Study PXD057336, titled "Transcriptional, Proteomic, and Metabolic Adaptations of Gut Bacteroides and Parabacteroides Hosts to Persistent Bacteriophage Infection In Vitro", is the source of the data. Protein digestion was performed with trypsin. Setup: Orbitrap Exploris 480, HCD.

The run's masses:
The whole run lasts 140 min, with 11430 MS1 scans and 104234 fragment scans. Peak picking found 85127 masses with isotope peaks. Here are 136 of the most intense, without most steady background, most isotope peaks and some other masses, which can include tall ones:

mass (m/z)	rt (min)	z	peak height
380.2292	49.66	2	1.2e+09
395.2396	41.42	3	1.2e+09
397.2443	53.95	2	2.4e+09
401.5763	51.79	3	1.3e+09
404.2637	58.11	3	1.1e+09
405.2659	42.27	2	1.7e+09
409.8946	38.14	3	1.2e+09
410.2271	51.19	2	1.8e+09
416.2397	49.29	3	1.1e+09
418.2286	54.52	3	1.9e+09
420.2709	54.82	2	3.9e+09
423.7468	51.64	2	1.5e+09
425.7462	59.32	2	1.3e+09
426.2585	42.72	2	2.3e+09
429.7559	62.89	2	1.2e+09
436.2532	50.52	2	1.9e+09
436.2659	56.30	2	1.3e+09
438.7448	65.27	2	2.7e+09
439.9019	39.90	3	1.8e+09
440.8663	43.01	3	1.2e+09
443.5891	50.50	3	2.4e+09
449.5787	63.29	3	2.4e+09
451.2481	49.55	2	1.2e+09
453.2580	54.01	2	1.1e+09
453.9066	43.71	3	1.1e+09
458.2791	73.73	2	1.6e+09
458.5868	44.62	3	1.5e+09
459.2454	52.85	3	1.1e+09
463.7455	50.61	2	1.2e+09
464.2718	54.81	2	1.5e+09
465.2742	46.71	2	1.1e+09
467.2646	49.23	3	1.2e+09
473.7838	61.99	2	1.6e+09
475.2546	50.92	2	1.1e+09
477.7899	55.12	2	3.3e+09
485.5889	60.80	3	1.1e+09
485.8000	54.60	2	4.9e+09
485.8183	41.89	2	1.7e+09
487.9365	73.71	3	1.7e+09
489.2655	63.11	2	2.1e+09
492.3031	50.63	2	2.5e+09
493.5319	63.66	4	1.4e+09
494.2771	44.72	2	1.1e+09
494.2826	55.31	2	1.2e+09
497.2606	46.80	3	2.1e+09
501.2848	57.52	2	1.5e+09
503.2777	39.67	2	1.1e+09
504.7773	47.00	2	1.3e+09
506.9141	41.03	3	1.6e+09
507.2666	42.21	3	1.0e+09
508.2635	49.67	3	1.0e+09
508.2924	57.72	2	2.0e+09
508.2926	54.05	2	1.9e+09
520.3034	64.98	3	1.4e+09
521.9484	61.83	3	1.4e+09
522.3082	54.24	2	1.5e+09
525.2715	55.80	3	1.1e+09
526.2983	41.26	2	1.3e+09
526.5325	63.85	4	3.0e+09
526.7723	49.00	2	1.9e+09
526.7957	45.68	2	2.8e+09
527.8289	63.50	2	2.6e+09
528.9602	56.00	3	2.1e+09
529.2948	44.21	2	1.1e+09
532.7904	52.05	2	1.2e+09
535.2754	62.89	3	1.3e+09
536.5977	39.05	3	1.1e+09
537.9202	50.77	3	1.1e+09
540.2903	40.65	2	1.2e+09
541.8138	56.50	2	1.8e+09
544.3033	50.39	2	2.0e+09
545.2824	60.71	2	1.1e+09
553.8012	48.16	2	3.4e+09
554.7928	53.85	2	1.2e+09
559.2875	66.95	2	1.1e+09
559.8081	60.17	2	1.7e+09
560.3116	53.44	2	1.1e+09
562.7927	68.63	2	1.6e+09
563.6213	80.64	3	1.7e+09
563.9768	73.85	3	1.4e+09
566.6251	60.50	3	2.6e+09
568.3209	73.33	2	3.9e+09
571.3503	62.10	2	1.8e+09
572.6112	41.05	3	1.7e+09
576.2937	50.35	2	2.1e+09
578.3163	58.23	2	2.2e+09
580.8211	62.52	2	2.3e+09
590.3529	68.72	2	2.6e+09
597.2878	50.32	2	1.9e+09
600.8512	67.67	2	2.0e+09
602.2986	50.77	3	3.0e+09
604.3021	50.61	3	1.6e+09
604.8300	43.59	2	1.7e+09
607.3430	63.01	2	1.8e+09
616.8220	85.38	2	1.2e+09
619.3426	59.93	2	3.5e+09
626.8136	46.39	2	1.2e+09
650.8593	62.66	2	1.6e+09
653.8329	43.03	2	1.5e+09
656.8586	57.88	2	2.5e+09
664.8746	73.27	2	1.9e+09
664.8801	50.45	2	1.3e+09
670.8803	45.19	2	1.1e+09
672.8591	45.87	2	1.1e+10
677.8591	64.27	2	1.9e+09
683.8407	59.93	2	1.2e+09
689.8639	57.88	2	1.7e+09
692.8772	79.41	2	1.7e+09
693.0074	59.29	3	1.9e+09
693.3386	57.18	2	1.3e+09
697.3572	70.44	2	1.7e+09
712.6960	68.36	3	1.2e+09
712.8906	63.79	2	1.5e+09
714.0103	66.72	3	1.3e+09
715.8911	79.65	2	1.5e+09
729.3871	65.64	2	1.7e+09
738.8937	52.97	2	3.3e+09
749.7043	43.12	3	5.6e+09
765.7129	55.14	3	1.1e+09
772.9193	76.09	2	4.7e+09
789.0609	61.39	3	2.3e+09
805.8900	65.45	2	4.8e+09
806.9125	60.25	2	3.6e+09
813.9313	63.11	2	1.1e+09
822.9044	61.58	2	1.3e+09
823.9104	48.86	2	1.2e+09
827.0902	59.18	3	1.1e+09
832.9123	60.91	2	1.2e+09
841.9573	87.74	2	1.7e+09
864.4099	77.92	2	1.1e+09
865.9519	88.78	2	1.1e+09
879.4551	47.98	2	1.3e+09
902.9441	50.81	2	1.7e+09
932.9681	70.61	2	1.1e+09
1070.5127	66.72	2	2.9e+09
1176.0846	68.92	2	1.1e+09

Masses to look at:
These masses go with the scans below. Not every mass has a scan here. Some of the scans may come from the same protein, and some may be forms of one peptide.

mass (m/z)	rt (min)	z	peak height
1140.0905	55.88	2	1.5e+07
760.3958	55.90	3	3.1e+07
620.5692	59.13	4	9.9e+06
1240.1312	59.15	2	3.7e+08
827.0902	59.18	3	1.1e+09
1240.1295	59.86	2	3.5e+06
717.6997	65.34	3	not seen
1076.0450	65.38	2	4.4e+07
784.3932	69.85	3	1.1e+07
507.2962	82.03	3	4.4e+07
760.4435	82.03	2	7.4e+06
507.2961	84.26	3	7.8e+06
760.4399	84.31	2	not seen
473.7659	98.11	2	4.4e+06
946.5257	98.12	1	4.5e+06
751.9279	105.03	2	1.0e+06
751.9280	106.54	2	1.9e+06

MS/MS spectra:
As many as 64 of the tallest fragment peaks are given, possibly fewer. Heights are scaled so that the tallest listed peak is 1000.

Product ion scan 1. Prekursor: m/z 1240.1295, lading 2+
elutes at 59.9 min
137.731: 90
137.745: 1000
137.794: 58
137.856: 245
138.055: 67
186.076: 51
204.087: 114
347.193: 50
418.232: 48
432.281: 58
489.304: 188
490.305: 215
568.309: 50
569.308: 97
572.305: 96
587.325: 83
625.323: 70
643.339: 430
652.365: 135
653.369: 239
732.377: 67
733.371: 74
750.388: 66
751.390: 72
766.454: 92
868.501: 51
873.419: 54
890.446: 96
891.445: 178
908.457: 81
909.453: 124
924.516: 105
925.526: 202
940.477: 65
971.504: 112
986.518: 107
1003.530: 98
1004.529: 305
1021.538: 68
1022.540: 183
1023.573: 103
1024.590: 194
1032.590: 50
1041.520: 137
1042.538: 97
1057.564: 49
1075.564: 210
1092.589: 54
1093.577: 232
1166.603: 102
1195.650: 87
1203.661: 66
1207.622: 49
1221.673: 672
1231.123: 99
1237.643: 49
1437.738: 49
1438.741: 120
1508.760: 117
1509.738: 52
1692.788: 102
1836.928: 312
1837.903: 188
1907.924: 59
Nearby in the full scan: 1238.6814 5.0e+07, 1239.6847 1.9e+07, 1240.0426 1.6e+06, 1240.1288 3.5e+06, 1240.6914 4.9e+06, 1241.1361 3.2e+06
Likeliest peptide: KATEAAAPAETPVAEAPVVEEAKAE (prob. 0.90)
Annotation:
mz,ion
643.34,b7
1836.93,y18
1041.52,b11
1438.74,y14
1508.76,b16
971.50,y9
1166.60,b24++
1231.12,precursor-H2O++
1042.54,y10
572.31,b6
625.32,b7-H2O
940.48,b10
347.19,y3
1237.64,b13
1437.74,b15
418.23,y4

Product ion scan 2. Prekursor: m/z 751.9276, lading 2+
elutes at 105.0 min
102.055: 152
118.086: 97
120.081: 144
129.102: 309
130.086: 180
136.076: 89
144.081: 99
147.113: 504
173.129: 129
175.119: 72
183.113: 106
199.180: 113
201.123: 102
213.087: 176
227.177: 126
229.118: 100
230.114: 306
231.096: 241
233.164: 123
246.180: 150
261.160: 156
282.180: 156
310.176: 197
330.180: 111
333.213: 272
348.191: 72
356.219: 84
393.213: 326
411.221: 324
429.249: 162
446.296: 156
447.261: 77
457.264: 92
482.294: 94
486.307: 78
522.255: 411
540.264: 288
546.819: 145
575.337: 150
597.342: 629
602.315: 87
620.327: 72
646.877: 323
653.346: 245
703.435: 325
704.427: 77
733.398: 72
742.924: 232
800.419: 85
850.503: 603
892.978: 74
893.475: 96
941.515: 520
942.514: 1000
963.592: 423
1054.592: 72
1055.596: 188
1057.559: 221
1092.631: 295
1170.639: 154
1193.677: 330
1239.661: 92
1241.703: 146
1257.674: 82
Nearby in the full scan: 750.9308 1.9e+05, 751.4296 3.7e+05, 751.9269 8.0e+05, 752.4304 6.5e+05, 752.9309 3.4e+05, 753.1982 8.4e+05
Likeliest peptide: [-17.0265]-QVVTELFKEISVK (prob. 0.99)
Annotation:
mz,ion
597.34,y10++
850.50,y7
147.11,y1
963.59,y8
522.26,b5-H2O
1193.68,y10
393.21,b4-H2O
703.44,y6
411.22,b4
646.88,y11++
129.10,y1-H2O
1092.63,y9
540.26,b5
333.21,y3
653.35,b6
231.10,internal-TE
742.92,precursor-H2O++
1057.56,b9
310.18,b3
130.09,y1-NH3
213.09,internal-TE-H2O
261.16,internal-LF
446.30,y4
282.18,a3
1170.64,b10
102.06,immonium E
246.18,y2
575.34,y5
546.82,y9++
120.08,immonium F
173.13,internal-VT-CO
233.16,internal-LF-CO
183.11,a2
201.12,internal-VT
482.29,y8++
1239.66,b11-H2O
800.42,b7
1257.67,b11

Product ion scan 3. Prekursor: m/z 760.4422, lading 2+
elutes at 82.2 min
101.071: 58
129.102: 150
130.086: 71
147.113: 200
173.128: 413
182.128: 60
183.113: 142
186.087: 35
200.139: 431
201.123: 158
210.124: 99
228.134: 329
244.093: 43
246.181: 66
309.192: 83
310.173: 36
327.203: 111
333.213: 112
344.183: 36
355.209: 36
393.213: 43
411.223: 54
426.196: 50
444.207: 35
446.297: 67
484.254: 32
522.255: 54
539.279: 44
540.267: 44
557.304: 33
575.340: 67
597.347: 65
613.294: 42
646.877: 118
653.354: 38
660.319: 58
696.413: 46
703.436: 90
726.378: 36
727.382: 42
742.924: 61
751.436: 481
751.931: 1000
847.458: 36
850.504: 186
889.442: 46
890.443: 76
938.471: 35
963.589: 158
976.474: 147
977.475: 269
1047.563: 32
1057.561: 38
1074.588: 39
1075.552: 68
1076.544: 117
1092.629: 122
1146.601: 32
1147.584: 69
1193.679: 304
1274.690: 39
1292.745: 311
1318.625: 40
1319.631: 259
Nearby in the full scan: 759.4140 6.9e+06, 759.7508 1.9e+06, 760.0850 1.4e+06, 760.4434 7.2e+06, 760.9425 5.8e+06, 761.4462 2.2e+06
Compared with scan 2, this peptide measures about 17.03 Da heavier. The peaks in common include scan 2's y5, y6, y7, y8, y9, y10, y10++ and y11++. Shifted by that mass: scan 2's b3 to 327.20, b9 to 1074.59, b11 to 1274.69.
Likeliest peptide: QVVTELFKEISVK (prob. 0.99)
Annotation:
mz,ion
751.93,precursor-NH3++
751.44,precursor-H2O++
200.14,a2
173.13,internal-VT-CO
228.13,b2
1292.75,y11
1193.68,y10
147.11,y1
850.50,y7
201.12,internal-VT
963.59,y8
129.10,y1-H2O
183.11,internal-VT-H2O
1092.63,y9
646.88,y11++
333.21,y3
327.20,b3
210.12,b2-H2O
703.44,y6
309.19,b3-H2O
130.09,y1-NH3
575.34,y5
446.30,y4
246.18,y2
597.35,y10++
101.07,a1
411.22,b4-NH3
696.41,y12++
539.28,b5-H2O
540.27,b5-NH3
1274.69,b11
1074.59,b9
653.35,b6-NH3
1057.56,b9-NH3
344.18,internal-TEL
310.17,b3-NH3

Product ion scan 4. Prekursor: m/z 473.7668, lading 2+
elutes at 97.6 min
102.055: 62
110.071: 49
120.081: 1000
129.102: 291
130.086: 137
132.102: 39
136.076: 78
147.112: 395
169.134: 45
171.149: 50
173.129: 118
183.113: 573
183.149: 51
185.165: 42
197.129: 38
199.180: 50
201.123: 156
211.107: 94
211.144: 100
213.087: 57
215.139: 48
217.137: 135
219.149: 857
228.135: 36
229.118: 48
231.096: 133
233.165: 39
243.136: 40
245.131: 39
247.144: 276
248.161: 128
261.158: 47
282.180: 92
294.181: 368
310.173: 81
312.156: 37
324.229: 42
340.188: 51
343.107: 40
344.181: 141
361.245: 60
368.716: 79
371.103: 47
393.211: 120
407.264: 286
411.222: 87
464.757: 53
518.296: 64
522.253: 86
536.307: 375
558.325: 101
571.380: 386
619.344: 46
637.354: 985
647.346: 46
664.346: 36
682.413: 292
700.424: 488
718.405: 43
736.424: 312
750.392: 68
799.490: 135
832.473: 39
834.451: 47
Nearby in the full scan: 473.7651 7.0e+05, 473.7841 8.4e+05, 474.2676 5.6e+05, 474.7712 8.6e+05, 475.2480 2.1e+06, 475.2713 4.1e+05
Relative to scan 2, the neutral mass is about 556.32 Da lighter. Shared peaks include that scan's b3, b4 and y1. Shifted by that mass, divided by the ion's charge: scan 2's y7 to 294.18 (y2 here), y8 to 407.26 (y3 here), y9 to 536.31 (y4 here), y10 to 637.35 (y5 here), y11++ to 368.72 (y6++ here).
Likeliest peptide: [-17.0265]-QVVTELFK (prob. 0.99)
Annotation:
mz,ion
120.08,immonium F
637.35,y5
183.11,a2
147.11,y1
536.31,y4
294.18,y2
736.42,y6
129.10,y1-H2O
407.26,y3
201.12,internal-VT
344.18,internal-TEL
130.09,y1-NH3
231.10,internal-TE
393.21,b4-H2O
173.13,internal-VT-CO
211.11,b2
282.18,a3
411.22,b4
522.25,b5-H2O
310.17,b3
368.72,y6++
518.30,y4-H2O
102.06,immonium E
213.09,internal-TE-H2O
464.76,precursor-H2O++
261.16,internal-LF
619.34,y5-H2O
718.41,y6-H2O
233.17,internal-LF-CO
Probably mixed in: FVEPLITK, charge 2, m/z 473.78; its peaks: b2 247.14, y2 248.16, y3 361.25, y5 571.38, y6 700.42, y7 799.49

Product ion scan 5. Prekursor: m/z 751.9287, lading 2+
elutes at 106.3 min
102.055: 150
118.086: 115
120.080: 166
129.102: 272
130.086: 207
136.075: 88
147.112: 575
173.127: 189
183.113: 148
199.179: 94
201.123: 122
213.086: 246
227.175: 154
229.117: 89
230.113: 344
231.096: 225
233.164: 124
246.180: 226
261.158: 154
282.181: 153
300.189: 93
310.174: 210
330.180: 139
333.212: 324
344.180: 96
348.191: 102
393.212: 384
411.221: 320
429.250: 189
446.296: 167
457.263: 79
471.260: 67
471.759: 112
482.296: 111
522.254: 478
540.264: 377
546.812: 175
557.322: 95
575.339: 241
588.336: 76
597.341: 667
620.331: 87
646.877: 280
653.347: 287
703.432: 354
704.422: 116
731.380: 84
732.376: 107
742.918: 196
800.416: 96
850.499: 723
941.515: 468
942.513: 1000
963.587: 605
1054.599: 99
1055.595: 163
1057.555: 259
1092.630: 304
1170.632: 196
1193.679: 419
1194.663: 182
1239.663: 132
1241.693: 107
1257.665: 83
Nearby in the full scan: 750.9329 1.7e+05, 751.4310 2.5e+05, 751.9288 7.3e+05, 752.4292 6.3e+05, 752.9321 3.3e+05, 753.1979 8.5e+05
The same precursor as scan 2. Shared peaks include that scan's y7, y8, y8++, y9, y9++, y10, y10++ and y11++.
Likeliest peptide: [-17.0265]-QVVTELFKEISVK (prob. 0.99)
Annotation:
mz,ion
850.50,y7
597.34,y10++
963.59,y8
147.11,y1
522.25,b5-H2O
1193.68,y10
393.21,b4-H2O
540.26,b5
703.43,y6
333.21,y3
411.22,b4
1092.63,y9
653.35,b6
646.88,y11++
129.10,y1-H2O
1057.56,b9
213.09,internal-TE-H2O
575.34,y5
246.18,y2
231.10,internal-TE
310.17,b3
130.09,y1-NH3
742.92,precursor-H2O++
1170.63,b10
173.13,internal-VT-CO
546.81,y9++
446.30,y4
120.08,immonium F
282.18,a3
102.06,immonium E
183.11,a2
1239.66,b11-H2O
201.12,internal-VT
482.30,y8++
800.42,b7
344.18,internal-TEL
557.32,y5-H2O
300.19,internal-VVT
620.33,b11-H2O++
1257.67,b11
588.34,y10-H2O++
Probably mixed in: FLSVLPLGGNNITR, charge 2, m/z 750.93; its peaks: b2 261.16, b3 348.19, y7 731.38, y9 941.52, y10 1054.60

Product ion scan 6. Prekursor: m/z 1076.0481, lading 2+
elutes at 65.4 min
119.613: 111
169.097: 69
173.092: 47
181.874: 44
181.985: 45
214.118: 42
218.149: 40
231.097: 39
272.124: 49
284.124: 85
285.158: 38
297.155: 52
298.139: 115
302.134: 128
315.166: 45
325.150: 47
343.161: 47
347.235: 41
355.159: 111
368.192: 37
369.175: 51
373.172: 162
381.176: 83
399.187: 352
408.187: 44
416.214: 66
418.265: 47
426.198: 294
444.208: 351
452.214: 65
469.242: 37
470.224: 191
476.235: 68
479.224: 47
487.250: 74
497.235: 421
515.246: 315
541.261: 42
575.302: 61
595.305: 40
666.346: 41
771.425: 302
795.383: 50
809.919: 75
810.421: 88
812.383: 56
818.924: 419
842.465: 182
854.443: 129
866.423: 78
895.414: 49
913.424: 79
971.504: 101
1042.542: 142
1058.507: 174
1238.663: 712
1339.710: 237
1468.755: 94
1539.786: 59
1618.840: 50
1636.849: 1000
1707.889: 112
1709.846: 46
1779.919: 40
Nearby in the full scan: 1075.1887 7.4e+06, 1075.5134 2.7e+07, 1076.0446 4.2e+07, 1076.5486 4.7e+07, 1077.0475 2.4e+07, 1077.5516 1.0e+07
Likeliest peptide: ATEAAAPAETPVAEAPVVEEAK (prob. 0.99)
Annotation:
mz,ion
1636.85,y16
1238.66,y12
497.24,b6-H2O
818.92,y16++
399.19,internal-PAET
444.21,b5
515.25,b6
771.43,y7
426.20,b5-H2O
1339.71,y13
842.47,y8
373.17,b4
1042.54,y10
854.44,y17++
302.13,b3
298.14,internal-PAE
1707.89,y17
355.16,b4-H2O
971.50,y9
1468.76,y14
810.42,y16-H2O++ isotope
284.12,b3-H2O
913.42,b10
809.92,y16-H2O++
487.25,a6
169.10,internal-AP
476.24,y4
416.21,a5
575.30,y5
1539.79,y15
812.38,b9
369.18,internal-APAE
1618.84,y16-H2O
895.41,b10-H2O
272.12,internal-EAA
173.09,b2
343.16,internal-EAAA
214.12,internal-AAA
218.15,y2
595.31,internal-PAETPV
231.10,internal-TE

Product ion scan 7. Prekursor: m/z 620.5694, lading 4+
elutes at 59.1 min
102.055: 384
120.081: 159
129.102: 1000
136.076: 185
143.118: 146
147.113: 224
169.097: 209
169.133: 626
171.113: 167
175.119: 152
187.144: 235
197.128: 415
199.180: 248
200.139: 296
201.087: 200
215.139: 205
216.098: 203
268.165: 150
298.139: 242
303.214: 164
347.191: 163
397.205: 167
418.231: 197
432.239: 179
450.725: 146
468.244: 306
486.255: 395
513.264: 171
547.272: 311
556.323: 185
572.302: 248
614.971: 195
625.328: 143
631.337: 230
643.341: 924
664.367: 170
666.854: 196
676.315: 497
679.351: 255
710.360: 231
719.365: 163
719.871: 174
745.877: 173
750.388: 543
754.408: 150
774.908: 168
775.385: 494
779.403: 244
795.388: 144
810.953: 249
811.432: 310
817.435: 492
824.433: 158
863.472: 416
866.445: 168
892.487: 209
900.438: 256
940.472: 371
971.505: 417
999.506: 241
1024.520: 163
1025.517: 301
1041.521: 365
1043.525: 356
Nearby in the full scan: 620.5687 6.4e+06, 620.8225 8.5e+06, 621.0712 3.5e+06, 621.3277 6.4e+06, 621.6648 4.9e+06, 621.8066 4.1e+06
The same neutral mass as scan 1, in a different charge state. The peaks in common include that scan's b6, b7, b10, b11, y3, y4 and y9.
Likeliest peptide: KATEAAAPAETPVAEAPVVEEAKAE (prob. 0.99)
Annotation:
mz,ion
643.34,b7
676.32,y6
775.39,y7
971.51,y9
486.26,y9++
102.06,immonium E
940.47,b10
1041.52,b11
547.27,y5
811.43,b9
468.24,internal-PVAEA
1025.52,y21++
200.14,b2
572.30,b6
298.14,internal-PAE
710.36,b15-H2O++
201.09,y2-H2O
418.23,y4
719.87,y14++
745.88,b16-H2O++
513.26,y10-NH3++
397.21,internal-PVAE
719.37,b15++
347.19,y3
1024.52,y10-H2O
268.17,internal-PVA
625.33,b7-H2O
Probably mixed in: NAKETIDQVIAFNDKR, charge 3, m/z 621.33; its peaks: y1 175.12, y2 303.21, y5 679.35, y6 750.39, y7 863.47, b8 900.44, b9 999.51

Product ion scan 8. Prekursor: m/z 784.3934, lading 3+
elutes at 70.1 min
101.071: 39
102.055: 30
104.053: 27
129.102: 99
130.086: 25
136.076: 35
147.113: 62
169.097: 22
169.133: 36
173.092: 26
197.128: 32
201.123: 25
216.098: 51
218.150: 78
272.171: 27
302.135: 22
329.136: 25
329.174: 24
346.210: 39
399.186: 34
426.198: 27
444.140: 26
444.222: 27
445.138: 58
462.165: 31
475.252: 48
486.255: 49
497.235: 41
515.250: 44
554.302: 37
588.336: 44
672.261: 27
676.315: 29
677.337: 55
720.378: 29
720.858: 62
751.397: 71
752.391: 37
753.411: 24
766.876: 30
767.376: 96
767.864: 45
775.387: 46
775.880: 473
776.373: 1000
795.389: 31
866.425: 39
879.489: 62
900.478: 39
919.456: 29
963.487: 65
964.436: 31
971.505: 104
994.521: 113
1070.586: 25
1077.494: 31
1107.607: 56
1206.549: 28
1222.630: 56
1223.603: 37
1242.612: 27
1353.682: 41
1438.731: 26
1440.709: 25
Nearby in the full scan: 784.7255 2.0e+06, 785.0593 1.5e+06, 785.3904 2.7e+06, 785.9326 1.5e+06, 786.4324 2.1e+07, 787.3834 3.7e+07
Relative to scan 1, this peptide measures about 128.09 Da lighter. Shared peaks include scan 1's y9 and y14. Shifted by that mass: scan 1's b7 to 515.25 (b6 here).
Likeliest peptide: ATEAAAPAETPVAEAPVVEEAKAE (prob. 0.90)
Annotation:
mz,ion
971.51,y9
486.26,y9++
775.39,y7
515.25,b6
497.24,b6-H2O
102.06,immonium E
676.32,y6
1242.61,y12
426.20,b5-H2O
1438.73,y14
173.09,b2
302.14,b3

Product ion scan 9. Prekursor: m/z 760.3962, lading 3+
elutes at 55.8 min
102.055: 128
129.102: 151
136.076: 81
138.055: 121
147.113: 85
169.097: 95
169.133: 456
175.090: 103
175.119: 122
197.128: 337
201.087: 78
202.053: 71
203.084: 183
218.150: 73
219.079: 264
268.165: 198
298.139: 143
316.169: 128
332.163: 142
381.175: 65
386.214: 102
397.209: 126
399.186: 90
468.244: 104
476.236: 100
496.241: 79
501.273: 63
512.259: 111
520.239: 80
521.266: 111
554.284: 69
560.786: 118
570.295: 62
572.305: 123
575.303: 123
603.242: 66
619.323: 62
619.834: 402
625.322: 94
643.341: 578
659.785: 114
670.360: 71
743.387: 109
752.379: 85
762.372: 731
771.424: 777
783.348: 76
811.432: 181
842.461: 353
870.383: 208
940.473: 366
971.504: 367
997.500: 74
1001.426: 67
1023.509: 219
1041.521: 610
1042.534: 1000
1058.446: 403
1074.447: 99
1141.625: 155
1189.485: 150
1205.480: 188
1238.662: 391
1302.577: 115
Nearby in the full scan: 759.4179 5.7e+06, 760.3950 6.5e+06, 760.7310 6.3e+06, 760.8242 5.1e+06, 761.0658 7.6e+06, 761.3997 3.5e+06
Against scan 6, this peptide measures about 128.09 Da heavier. Shared peaks include that scan's y2, y4, y5, y7, y8, y9, y10 and y12. Moved by the same mass: that scan's b5 to 572.31 (b6 here), b6 to 643.34 (b7 here), b9 to 940.47 (b10 here), b10 to 1041.52 (b11 here).
Likeliest peptide: KATEAAAPAETPVAEAPVVEEAK (prob. 0.99)
Annotation:
mz,ion
1042.53,y10
771.42,y7
1041.52,b11
643.34,b7
169.13,internal-PV-CO
619.83,y12++
1238.66,y12
971.50,y9
940.47,b10
842.46,y8
197.13,internal-PV
1023.51,b11-H2O
268.17,internal-PVA
811.43,b9
129.10,y1-H2O
298.14,internal-PAE
102.06,immonium E
397.21,b9-H2O++
575.30,y5
572.31,b6
560.79,b12-H2O++
512.26,b11-H2O++
521.27,b11++
468.24,internal-PVAEA
386.21,y7++
476.24,y4
169.10,internal-AP
625.32,internal-PVVEEA
399.19,internal-PAET
147.11,y1
201.09,internal-EA
218.15,y2
670.36,y13++
554.28,internal-PVVEE
619.32,b13++
Probably mixed in: AM[+15.9949]IMGMSSEAGYEK, charge 2, m/z 760.82; its peaks: b2 219.08, b3 332.16, y4 496.24, y7 783.35, y8 870.38, y9 1001.43, y10 1058.45, y11 1189.49, y12 1302.58

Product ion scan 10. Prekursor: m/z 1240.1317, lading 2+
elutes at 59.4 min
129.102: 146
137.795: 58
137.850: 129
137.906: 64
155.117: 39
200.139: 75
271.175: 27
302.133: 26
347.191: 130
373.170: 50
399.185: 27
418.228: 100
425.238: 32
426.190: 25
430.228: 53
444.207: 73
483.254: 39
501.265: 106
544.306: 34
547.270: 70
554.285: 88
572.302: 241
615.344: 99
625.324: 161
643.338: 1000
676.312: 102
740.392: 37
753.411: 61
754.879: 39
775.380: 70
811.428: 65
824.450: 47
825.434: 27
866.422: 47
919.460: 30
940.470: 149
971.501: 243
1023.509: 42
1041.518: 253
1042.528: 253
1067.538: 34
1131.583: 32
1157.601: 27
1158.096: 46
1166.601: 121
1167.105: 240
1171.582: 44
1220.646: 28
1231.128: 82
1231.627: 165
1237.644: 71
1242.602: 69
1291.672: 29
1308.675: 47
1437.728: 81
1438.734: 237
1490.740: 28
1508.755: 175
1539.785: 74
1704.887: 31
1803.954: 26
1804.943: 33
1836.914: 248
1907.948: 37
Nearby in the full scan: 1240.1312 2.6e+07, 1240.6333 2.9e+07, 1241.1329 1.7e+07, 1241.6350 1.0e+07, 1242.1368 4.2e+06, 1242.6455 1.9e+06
The same neutral mass as scan 7, at another charge and at about the same time. The peaks in common include scan 7's b10, b11, y3, y4, y5, y6, y7 and y9.
Likeliest peptide: KATEAAAPAETPVAEAPVVEEAKAE (prob. 0.99)
Annotation:
mz,ion
643.34,b7
1042.53,y10
1041.52,b11
1836.91,y18
971.50,y9
572.30,b6
1167.11,b24++ isotope
1438.73,y14
1508.76,b16
1231.63,precursor-H2O++ isotope
625.32,b7-H2O
940.47,b10
347.19,y3
1166.60,b24++
501.27,b5
676.31,y6
418.23,y4
615.34,a7
1231.13,precursor-H2O++
1437.73,b15
200.14,b2
1539.79,y15
1237.64,b13
775.38,y7
547.27,y5
811.43,b9
430.23,b4
373.17,internal-ATEA
1308.68,b14
1158.10,b24-NH3++
1171.58,y11
1023.51,b11-H2O
483.25,b5-H2O
754.88,b16++
740.39,b8
1907.95,y19
544.31,a6
1804.94,b19 isotope
425.24,internal-PVVE
1704.89,b18
1490.74,b16-H2O
399.19,internal-PAET
271.18,internal-AKA
1157.60,b24-H2O++
302.13,internal-ATE
1803.95,b19

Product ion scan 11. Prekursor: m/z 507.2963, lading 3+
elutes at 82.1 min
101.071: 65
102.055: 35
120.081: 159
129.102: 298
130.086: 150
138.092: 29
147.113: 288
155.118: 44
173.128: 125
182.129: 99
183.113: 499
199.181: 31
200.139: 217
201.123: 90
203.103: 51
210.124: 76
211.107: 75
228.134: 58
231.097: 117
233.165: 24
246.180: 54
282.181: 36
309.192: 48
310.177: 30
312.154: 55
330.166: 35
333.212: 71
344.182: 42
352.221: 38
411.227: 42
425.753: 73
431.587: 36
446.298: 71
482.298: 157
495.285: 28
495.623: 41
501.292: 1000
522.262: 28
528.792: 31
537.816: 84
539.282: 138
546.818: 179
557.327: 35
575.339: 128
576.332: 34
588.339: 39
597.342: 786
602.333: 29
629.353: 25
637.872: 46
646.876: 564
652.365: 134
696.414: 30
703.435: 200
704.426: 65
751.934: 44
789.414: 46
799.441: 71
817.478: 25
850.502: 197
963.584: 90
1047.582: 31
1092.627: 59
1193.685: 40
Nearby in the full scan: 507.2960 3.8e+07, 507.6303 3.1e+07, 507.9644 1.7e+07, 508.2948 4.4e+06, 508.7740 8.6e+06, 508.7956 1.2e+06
Same neutral mass as scan 3, at another charge and at about the same time. Shared peaks include scan 3's y6, y7, y8, y9, y10, y10++, y11++ and y12++.
Likeliest peptide: QVVTELFKEISVK (prob. 0.99)
Annotation:
mz,ion
501.29,precursor-H2O+++
597.34,y10++
646.88,y11++
183.11,internal-VT-H2O
129.10,y1-H2O
147.11,y1
200.14,a2
703.44,y6
850.50,y7
546.82,y9++
120.08,immonium F
482.30,y8++
130.09,y1-NH3
539.28,b5-H2O
652.37,b6-H2O
575.34,y5
173.13,internal-VT-CO
231.10,internal-TE
963.58,y8
201.12,internal-VT
537.82,y9-H2O++
210.12,b2-H2O
211.11,b2-NH3
425.75,y7++
799.44,b7-H2O
333.21,y3
446.30,y4
101.07,a1
1092.63,y9
228.13,b2
312.15,internal-VTE-H2O
246.18,y2
203.10,internal-TE-CO
309.19,b3-H2O
637.87,y11-H2O++
344.18,internal-TEL
411.23,b4-NH3
1193.69,y10
588.34,y10-H2O++
352.22,y6++
431.59,y11+++
557.33,y5-H2O
102.06,immonium E
330.17,internal-VTE
528.79,b9-H2O++
696.41,y12++
310.18,b3-NH3

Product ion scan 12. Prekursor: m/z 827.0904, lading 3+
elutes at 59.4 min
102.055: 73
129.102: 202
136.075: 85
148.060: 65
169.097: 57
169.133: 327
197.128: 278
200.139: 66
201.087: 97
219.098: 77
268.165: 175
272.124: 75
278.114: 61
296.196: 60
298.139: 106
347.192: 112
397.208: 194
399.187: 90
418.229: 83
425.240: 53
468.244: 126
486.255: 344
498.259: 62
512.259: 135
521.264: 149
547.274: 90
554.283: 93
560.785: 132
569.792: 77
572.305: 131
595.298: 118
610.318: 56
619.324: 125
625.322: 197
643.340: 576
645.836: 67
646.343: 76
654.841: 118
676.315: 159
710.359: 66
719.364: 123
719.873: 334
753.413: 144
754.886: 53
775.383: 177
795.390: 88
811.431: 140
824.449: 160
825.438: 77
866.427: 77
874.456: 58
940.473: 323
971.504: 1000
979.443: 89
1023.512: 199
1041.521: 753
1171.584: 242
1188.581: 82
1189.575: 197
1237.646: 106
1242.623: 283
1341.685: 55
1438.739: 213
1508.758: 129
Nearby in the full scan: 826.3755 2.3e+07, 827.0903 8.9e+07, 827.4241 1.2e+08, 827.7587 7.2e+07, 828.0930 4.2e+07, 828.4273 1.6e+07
Same neutral mass as scan 10, at another charge and at about the same time. The peaks in common include that scan's y3, y4, y5, y6, y7, y9, y11 and y14.
Likeliest peptide: KATEAAAPAETPVAEAPVVEEAKAE (prob. 0.99)
Annotation:
mz,ion
971.50,y9
1041.52,b11
643.34,b7
486.26,y9++
719.87,y14++
169.13,internal-PV-CO
940.47,b10
1242.62,y12
197.13,internal-PV
1171.58,y11
1438.74,y14
1023.51,b11-H2O
625.32,internal-PVVEEA
397.21,internal-PVAE
775.38,y7
268.17,internal-PVA
676.32,y6
521.26,b11++
811.43,b9
512.26,b11-H2O++
560.79,b12-H2O++
572.31,b6
1508.76,b16
468.24,internal-PVAEA
619.32,b13++
719.36,b15++
654.84,b14++
347.19,y3
1237.65,b13
298.14,internal-PAE
201.09,y2-H2O
554.28,internal-PVVEE
547.27,y5
399.19,internal-PAET
418.23,y4
219.10,y2
569.79,b12++
646.34,b14-H2O++ isotope
272.12,internal-EAA
102.06,immonium E
645.84,b14-H2O++
710.36,b15-H2O++
200.14,b2
148.06,y1
296.20,internal-PVV
874.46,y8
169.10,internal-AP
610.32,b13-H2O++
1341.69,y13
425.24,internal-PVVE
754.89,b16++

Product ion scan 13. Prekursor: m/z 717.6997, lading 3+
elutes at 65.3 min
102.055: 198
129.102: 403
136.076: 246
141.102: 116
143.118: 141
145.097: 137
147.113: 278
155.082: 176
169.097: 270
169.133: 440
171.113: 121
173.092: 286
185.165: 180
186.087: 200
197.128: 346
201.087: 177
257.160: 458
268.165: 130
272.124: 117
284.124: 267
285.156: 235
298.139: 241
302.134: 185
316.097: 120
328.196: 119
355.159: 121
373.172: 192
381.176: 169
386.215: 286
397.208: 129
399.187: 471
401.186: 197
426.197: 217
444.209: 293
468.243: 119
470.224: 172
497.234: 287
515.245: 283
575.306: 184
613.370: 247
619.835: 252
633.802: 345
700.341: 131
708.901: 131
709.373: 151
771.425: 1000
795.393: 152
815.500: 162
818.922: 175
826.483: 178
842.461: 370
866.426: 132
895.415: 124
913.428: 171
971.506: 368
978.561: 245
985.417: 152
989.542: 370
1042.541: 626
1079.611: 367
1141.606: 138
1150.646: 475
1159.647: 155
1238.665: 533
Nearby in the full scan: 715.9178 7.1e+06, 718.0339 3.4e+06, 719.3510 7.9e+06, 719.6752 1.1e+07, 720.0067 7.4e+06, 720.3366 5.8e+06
Same neutral mass as scan 6, in a different charge state and at about the same time. Recurring here: that scan's b10, y5, y7, y8, y9, y10, y12 and y16++.
Likeliest peptide: ATEAAAPAETPVAEAPVVEEAK (prob. 0.99)
Annotation:
mz,ion
771.43,y7
1042.54,y10
1238.67,y12
399.19,internal-PAET
169.13,internal-PV-CO
129.10,y1-H2O
842.46,y8
971.51,y9
197.13,internal-PV
444.21,b5
497.23,b6-H2O
173.09,b2
386.22,y7++
515.25,b6
147.11,y1
169.10,internal-AP
284.12,b3-H2O
619.84,y12++
298.14,internal-PAE
426.20,b5-H2O
102.06,immonium E
373.17,b4
302.13,b3
575.31,y5
201.09,internal-EA
155.08,b2-H2O
818.92,y16++
913.43,b10
143.12,internal-VA-CO
1141.61,y11
145.10,a2
268.17,internal-PVA
397.21,internal-PVAE
895.42,b10-H2O
171.11,internal-VA
355.16,b4-H2O
468.24,internal-PVAEA
272.12,internal-EAA
141.10,internal-AP-CO

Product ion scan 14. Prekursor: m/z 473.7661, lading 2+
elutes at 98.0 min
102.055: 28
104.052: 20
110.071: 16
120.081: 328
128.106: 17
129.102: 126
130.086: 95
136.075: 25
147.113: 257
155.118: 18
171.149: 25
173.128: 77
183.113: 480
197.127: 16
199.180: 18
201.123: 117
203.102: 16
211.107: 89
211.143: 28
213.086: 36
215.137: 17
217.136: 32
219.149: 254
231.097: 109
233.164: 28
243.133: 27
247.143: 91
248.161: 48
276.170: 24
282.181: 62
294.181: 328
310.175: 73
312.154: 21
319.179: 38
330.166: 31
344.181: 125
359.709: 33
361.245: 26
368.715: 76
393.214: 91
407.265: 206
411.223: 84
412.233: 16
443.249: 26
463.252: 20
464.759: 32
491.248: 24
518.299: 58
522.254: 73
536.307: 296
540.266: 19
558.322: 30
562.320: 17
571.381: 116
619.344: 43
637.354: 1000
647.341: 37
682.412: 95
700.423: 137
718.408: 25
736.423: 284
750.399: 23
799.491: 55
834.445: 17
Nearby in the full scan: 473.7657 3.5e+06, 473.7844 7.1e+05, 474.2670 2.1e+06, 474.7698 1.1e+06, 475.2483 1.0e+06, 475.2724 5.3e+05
Same precursor as scan 4 and at about the same time. Shared peaks include scan 4's b4, y1, y2, y3, y4, y5, y6 and y6++.
Likeliest peptide: [-17.0265]-QVVTELFK (prob. 0.99)
Annotation:
mz,ion
637.35,y5
183.11,a2
120.08,immonium F
294.18,y2
536.31,y4
736.42,y6
147.11,y1
407.27,y3
129.10,y1-H2O
344.18,internal-TEL
201.12,internal-VT
231.10,internal-TE
130.09,y1-NH3
393.21,b4-H2O
211.11,b2
411.22,b4
173.13,internal-VT-CO
368.72,y6++
522.25,b5-H2O
310.18,b3
282.18,a3
518.30,y4-H2O
619.34,y5-H2O
319.18,y5++
213.09,internal-TE-H2O
359.71,y6-H2O++
464.76,precursor-H2O++
330.17,internal-VTE
102.06,immonium E
243.13,internal-EL
443.25,internal-VTEL
718.41,y6-H2O
491.25,internal-TELF
276.17,y2-H2O
312.15,internal-VTE-H2O
540.27,b5
215.14,internal-EL-CO
203.10,internal-TE-CO
Probably mixed in: FVEPLITK, charge 2, m/z 473.78; its peaks: b2 247.14, y2 248.16, y3 361.25, y5 571.38, y6 700.42, y7 799.49

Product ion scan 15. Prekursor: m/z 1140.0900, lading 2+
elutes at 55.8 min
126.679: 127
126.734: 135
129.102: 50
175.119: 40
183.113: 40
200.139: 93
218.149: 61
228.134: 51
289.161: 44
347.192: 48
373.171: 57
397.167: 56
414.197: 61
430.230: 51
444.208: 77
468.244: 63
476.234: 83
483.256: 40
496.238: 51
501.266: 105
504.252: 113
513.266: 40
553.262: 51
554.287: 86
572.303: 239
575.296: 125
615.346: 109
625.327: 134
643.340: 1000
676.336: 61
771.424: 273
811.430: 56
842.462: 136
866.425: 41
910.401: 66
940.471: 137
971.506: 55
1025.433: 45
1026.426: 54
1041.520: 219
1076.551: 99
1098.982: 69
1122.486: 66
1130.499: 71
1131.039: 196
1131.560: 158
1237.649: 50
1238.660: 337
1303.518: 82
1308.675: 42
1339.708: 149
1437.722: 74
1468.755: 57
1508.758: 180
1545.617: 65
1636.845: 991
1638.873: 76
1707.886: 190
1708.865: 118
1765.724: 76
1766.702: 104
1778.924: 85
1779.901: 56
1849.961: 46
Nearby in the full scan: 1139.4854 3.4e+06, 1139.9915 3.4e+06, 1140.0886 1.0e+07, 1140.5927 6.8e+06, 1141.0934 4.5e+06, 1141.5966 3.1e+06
The same neutral mass as scan 9, in a different charge state and at about the same time. Recurring here: scan 9's b10, b11, y2, y4, y7, y8, y9 and y12.
Likeliest peptide: KATEAAAPAETPVAEAPVVEEAK (prob. 0.99)
Annotation:
mz,ion
643.34,b7
1636.85,y16
1238.66,y12
771.42,y7
572.30,b6
1041.52,b11
1707.89,y17
1508.76,b16
1339.71,y13
940.47,b10
842.46,y8
625.33,b7-H2O
615.35,a7
501.27,b5
200.14,b2
1778.92,y18
476.23,y4
1437.72,b15
468.24,internal-PVAEA
218.15,y2
1468.76,y14
373.17,internal-ATEA
811.43,b9
971.51,y9
430.23,b4
496.24,internal-PAETP
1237.65,b13
129.10,y1-H2O
347.19,y3
1849.96,y19
1308.68,b14
183.11,b2-NH3
483.26,b5-H2O
Probably mixed in: QVEGVGYNQYDDSM[+15.9949]TASQNR, charge 2, m/z 1139.49; its peaks: y1 175.12, b2 228.13, y2 289.16, b4 414.20, y4 504.25, b5 513.27, y6 676.34, y8 910.40, y9 1025.43, y11 1303.52, y13 1545.62

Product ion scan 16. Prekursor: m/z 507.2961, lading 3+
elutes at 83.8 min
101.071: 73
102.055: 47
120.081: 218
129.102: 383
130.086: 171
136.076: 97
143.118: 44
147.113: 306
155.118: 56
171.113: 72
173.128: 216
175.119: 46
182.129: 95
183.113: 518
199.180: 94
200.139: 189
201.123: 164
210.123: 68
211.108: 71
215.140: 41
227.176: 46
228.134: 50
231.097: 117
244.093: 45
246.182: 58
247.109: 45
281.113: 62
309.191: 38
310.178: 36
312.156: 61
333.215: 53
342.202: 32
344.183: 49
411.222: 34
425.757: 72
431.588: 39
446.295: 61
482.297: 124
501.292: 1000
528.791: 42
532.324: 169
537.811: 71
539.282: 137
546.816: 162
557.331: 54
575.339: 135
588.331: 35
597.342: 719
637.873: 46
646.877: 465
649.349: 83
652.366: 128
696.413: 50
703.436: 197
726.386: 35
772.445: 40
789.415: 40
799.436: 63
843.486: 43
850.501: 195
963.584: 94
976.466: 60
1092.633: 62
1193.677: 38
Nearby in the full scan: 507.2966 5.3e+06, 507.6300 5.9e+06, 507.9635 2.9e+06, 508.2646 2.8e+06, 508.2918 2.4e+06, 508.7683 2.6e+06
Same precursor as scan 11, but 2 min later. Shared peaks include that scan's y8++, y9, y9++, y10, y10++, y11++, y11+++ and y12++.
Likeliest peptide: QVVTELFKEISVK (prob. 0.99)
Annotation:
mz,ion
501.29,precursor-H2O+++
597.34,y10++
183.11,internal-VT-H2O
646.88,y11++
129.10,y1-H2O
147.11,y1
120.08,immonium F
173.13,internal-VT-CO
703.44,y6
850.50,y7
200.14,a2
130.09,y1-NH3
201.12,internal-VT
546.82,y9++
539.28,b5-H2O
575.34,y5
652.37,b6-H2O
482.30,y8++
231.10,internal-TE
963.58,y8
101.07,a1
425.76,y7++
211.11,b2-NH3
537.81,y9-H2O++
210.12,b2-H2O
799.44,b7-H2O
1092.63,y9
446.30,y4
246.18,y2
557.33,y5-H2O
333.22,y3
696.41,y12++
228.13,b2
344.18,internal-TEL
102.06,immonium E
637.87,y11-H2O++
528.79,b9-H2O++
215.14,y4-NH3++
431.59,y11+++
309.19,b3-H2O
1193.68,y10
310.18,b3-NH3
588.33,y10-H2O++
411.22,b4-NH3

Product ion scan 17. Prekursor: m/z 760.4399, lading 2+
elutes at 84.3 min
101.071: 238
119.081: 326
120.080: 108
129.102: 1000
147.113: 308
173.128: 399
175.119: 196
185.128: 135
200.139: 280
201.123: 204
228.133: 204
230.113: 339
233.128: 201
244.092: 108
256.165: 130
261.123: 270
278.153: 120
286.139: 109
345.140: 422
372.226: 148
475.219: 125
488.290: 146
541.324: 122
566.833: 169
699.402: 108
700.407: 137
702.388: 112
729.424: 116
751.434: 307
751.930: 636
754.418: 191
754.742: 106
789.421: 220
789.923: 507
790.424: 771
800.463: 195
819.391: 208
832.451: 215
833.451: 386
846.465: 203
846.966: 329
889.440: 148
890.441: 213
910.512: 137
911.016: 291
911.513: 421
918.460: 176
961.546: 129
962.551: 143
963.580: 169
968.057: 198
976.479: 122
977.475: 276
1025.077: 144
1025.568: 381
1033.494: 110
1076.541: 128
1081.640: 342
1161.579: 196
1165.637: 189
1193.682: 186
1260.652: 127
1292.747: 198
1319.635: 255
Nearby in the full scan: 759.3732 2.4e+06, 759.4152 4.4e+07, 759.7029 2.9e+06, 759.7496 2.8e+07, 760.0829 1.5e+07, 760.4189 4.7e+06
Same neutral mass as scan 16, at another charge and at about the same time. Shared peaks include that scan's b2, y1, y8 and y10.
Likeliest peptide: QVVTELFKEISVK (prob. 0.60)
Annotation:
mz,ion
129.10,y1-H2O
751.93,precursor-NH3++
147.11,y1
751.43,precursor-H2O++
200.14,a2
101.07,a1
228.13,b2
1292.75,y11
1193.68,y10
963.58,y8
120.08,immonium F

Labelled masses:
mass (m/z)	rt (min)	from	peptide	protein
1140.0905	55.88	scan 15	KATEAAAPAETPVAEAPVVEEAK	rplQ
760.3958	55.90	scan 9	KATEAAAPAETPVAEAPVVEEAK	rplQ
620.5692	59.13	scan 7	KATEAAAPAETPVAEAPVVEEAKAE	rplQ
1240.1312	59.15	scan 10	KATEAAAPAETPVAEAPVVEEAKAE	rplQ
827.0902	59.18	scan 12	KATEAAAPAETPVAEAPVVEEAKAE	rplQ
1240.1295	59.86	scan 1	KATEAAAPAETPVAEAPVVEEAKAE	rplQ
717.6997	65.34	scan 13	ATEAAAPAETPVAEAPVVEEAK	rplQ
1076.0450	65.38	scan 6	ATEAAAPAETPVAEAPVVEEAK	rplQ
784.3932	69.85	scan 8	ATEAAAPAETPVAEAPVVEEAKAE	rplQ
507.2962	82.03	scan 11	QVVTELFKEISVK	rplQ
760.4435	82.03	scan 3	QVVTELFKEISVK	rplQ
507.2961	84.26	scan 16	QVVTELFKEISVK	rplQ
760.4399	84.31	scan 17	QVVTELFKEISVK (uncertain)	rplQ, if the peptide is right
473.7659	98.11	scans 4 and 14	[-17.0265]-QVVTELFK	rplQ
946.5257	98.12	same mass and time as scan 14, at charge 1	[-17.0265]-QVVTELFK	rplQ
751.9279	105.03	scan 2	[-17.0265]-QVVTELFKEISVK	rplQ
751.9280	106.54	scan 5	[-17.0265]-QVVTELFKEISVK	rplQ

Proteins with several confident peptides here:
- Scans 1, 2, 3, 4, 5, 6, 7, 8, 9, 10, 11, 12, 13, 14, 15 and 16: 6 peptides of Large ribosomal subunit protein bL17 (rplQ, A0A415N3D0, Bacteroides intestinalis). These scans cover residues 74-86 and 139-163 of its 163 residues. Scan 17 may belong here too.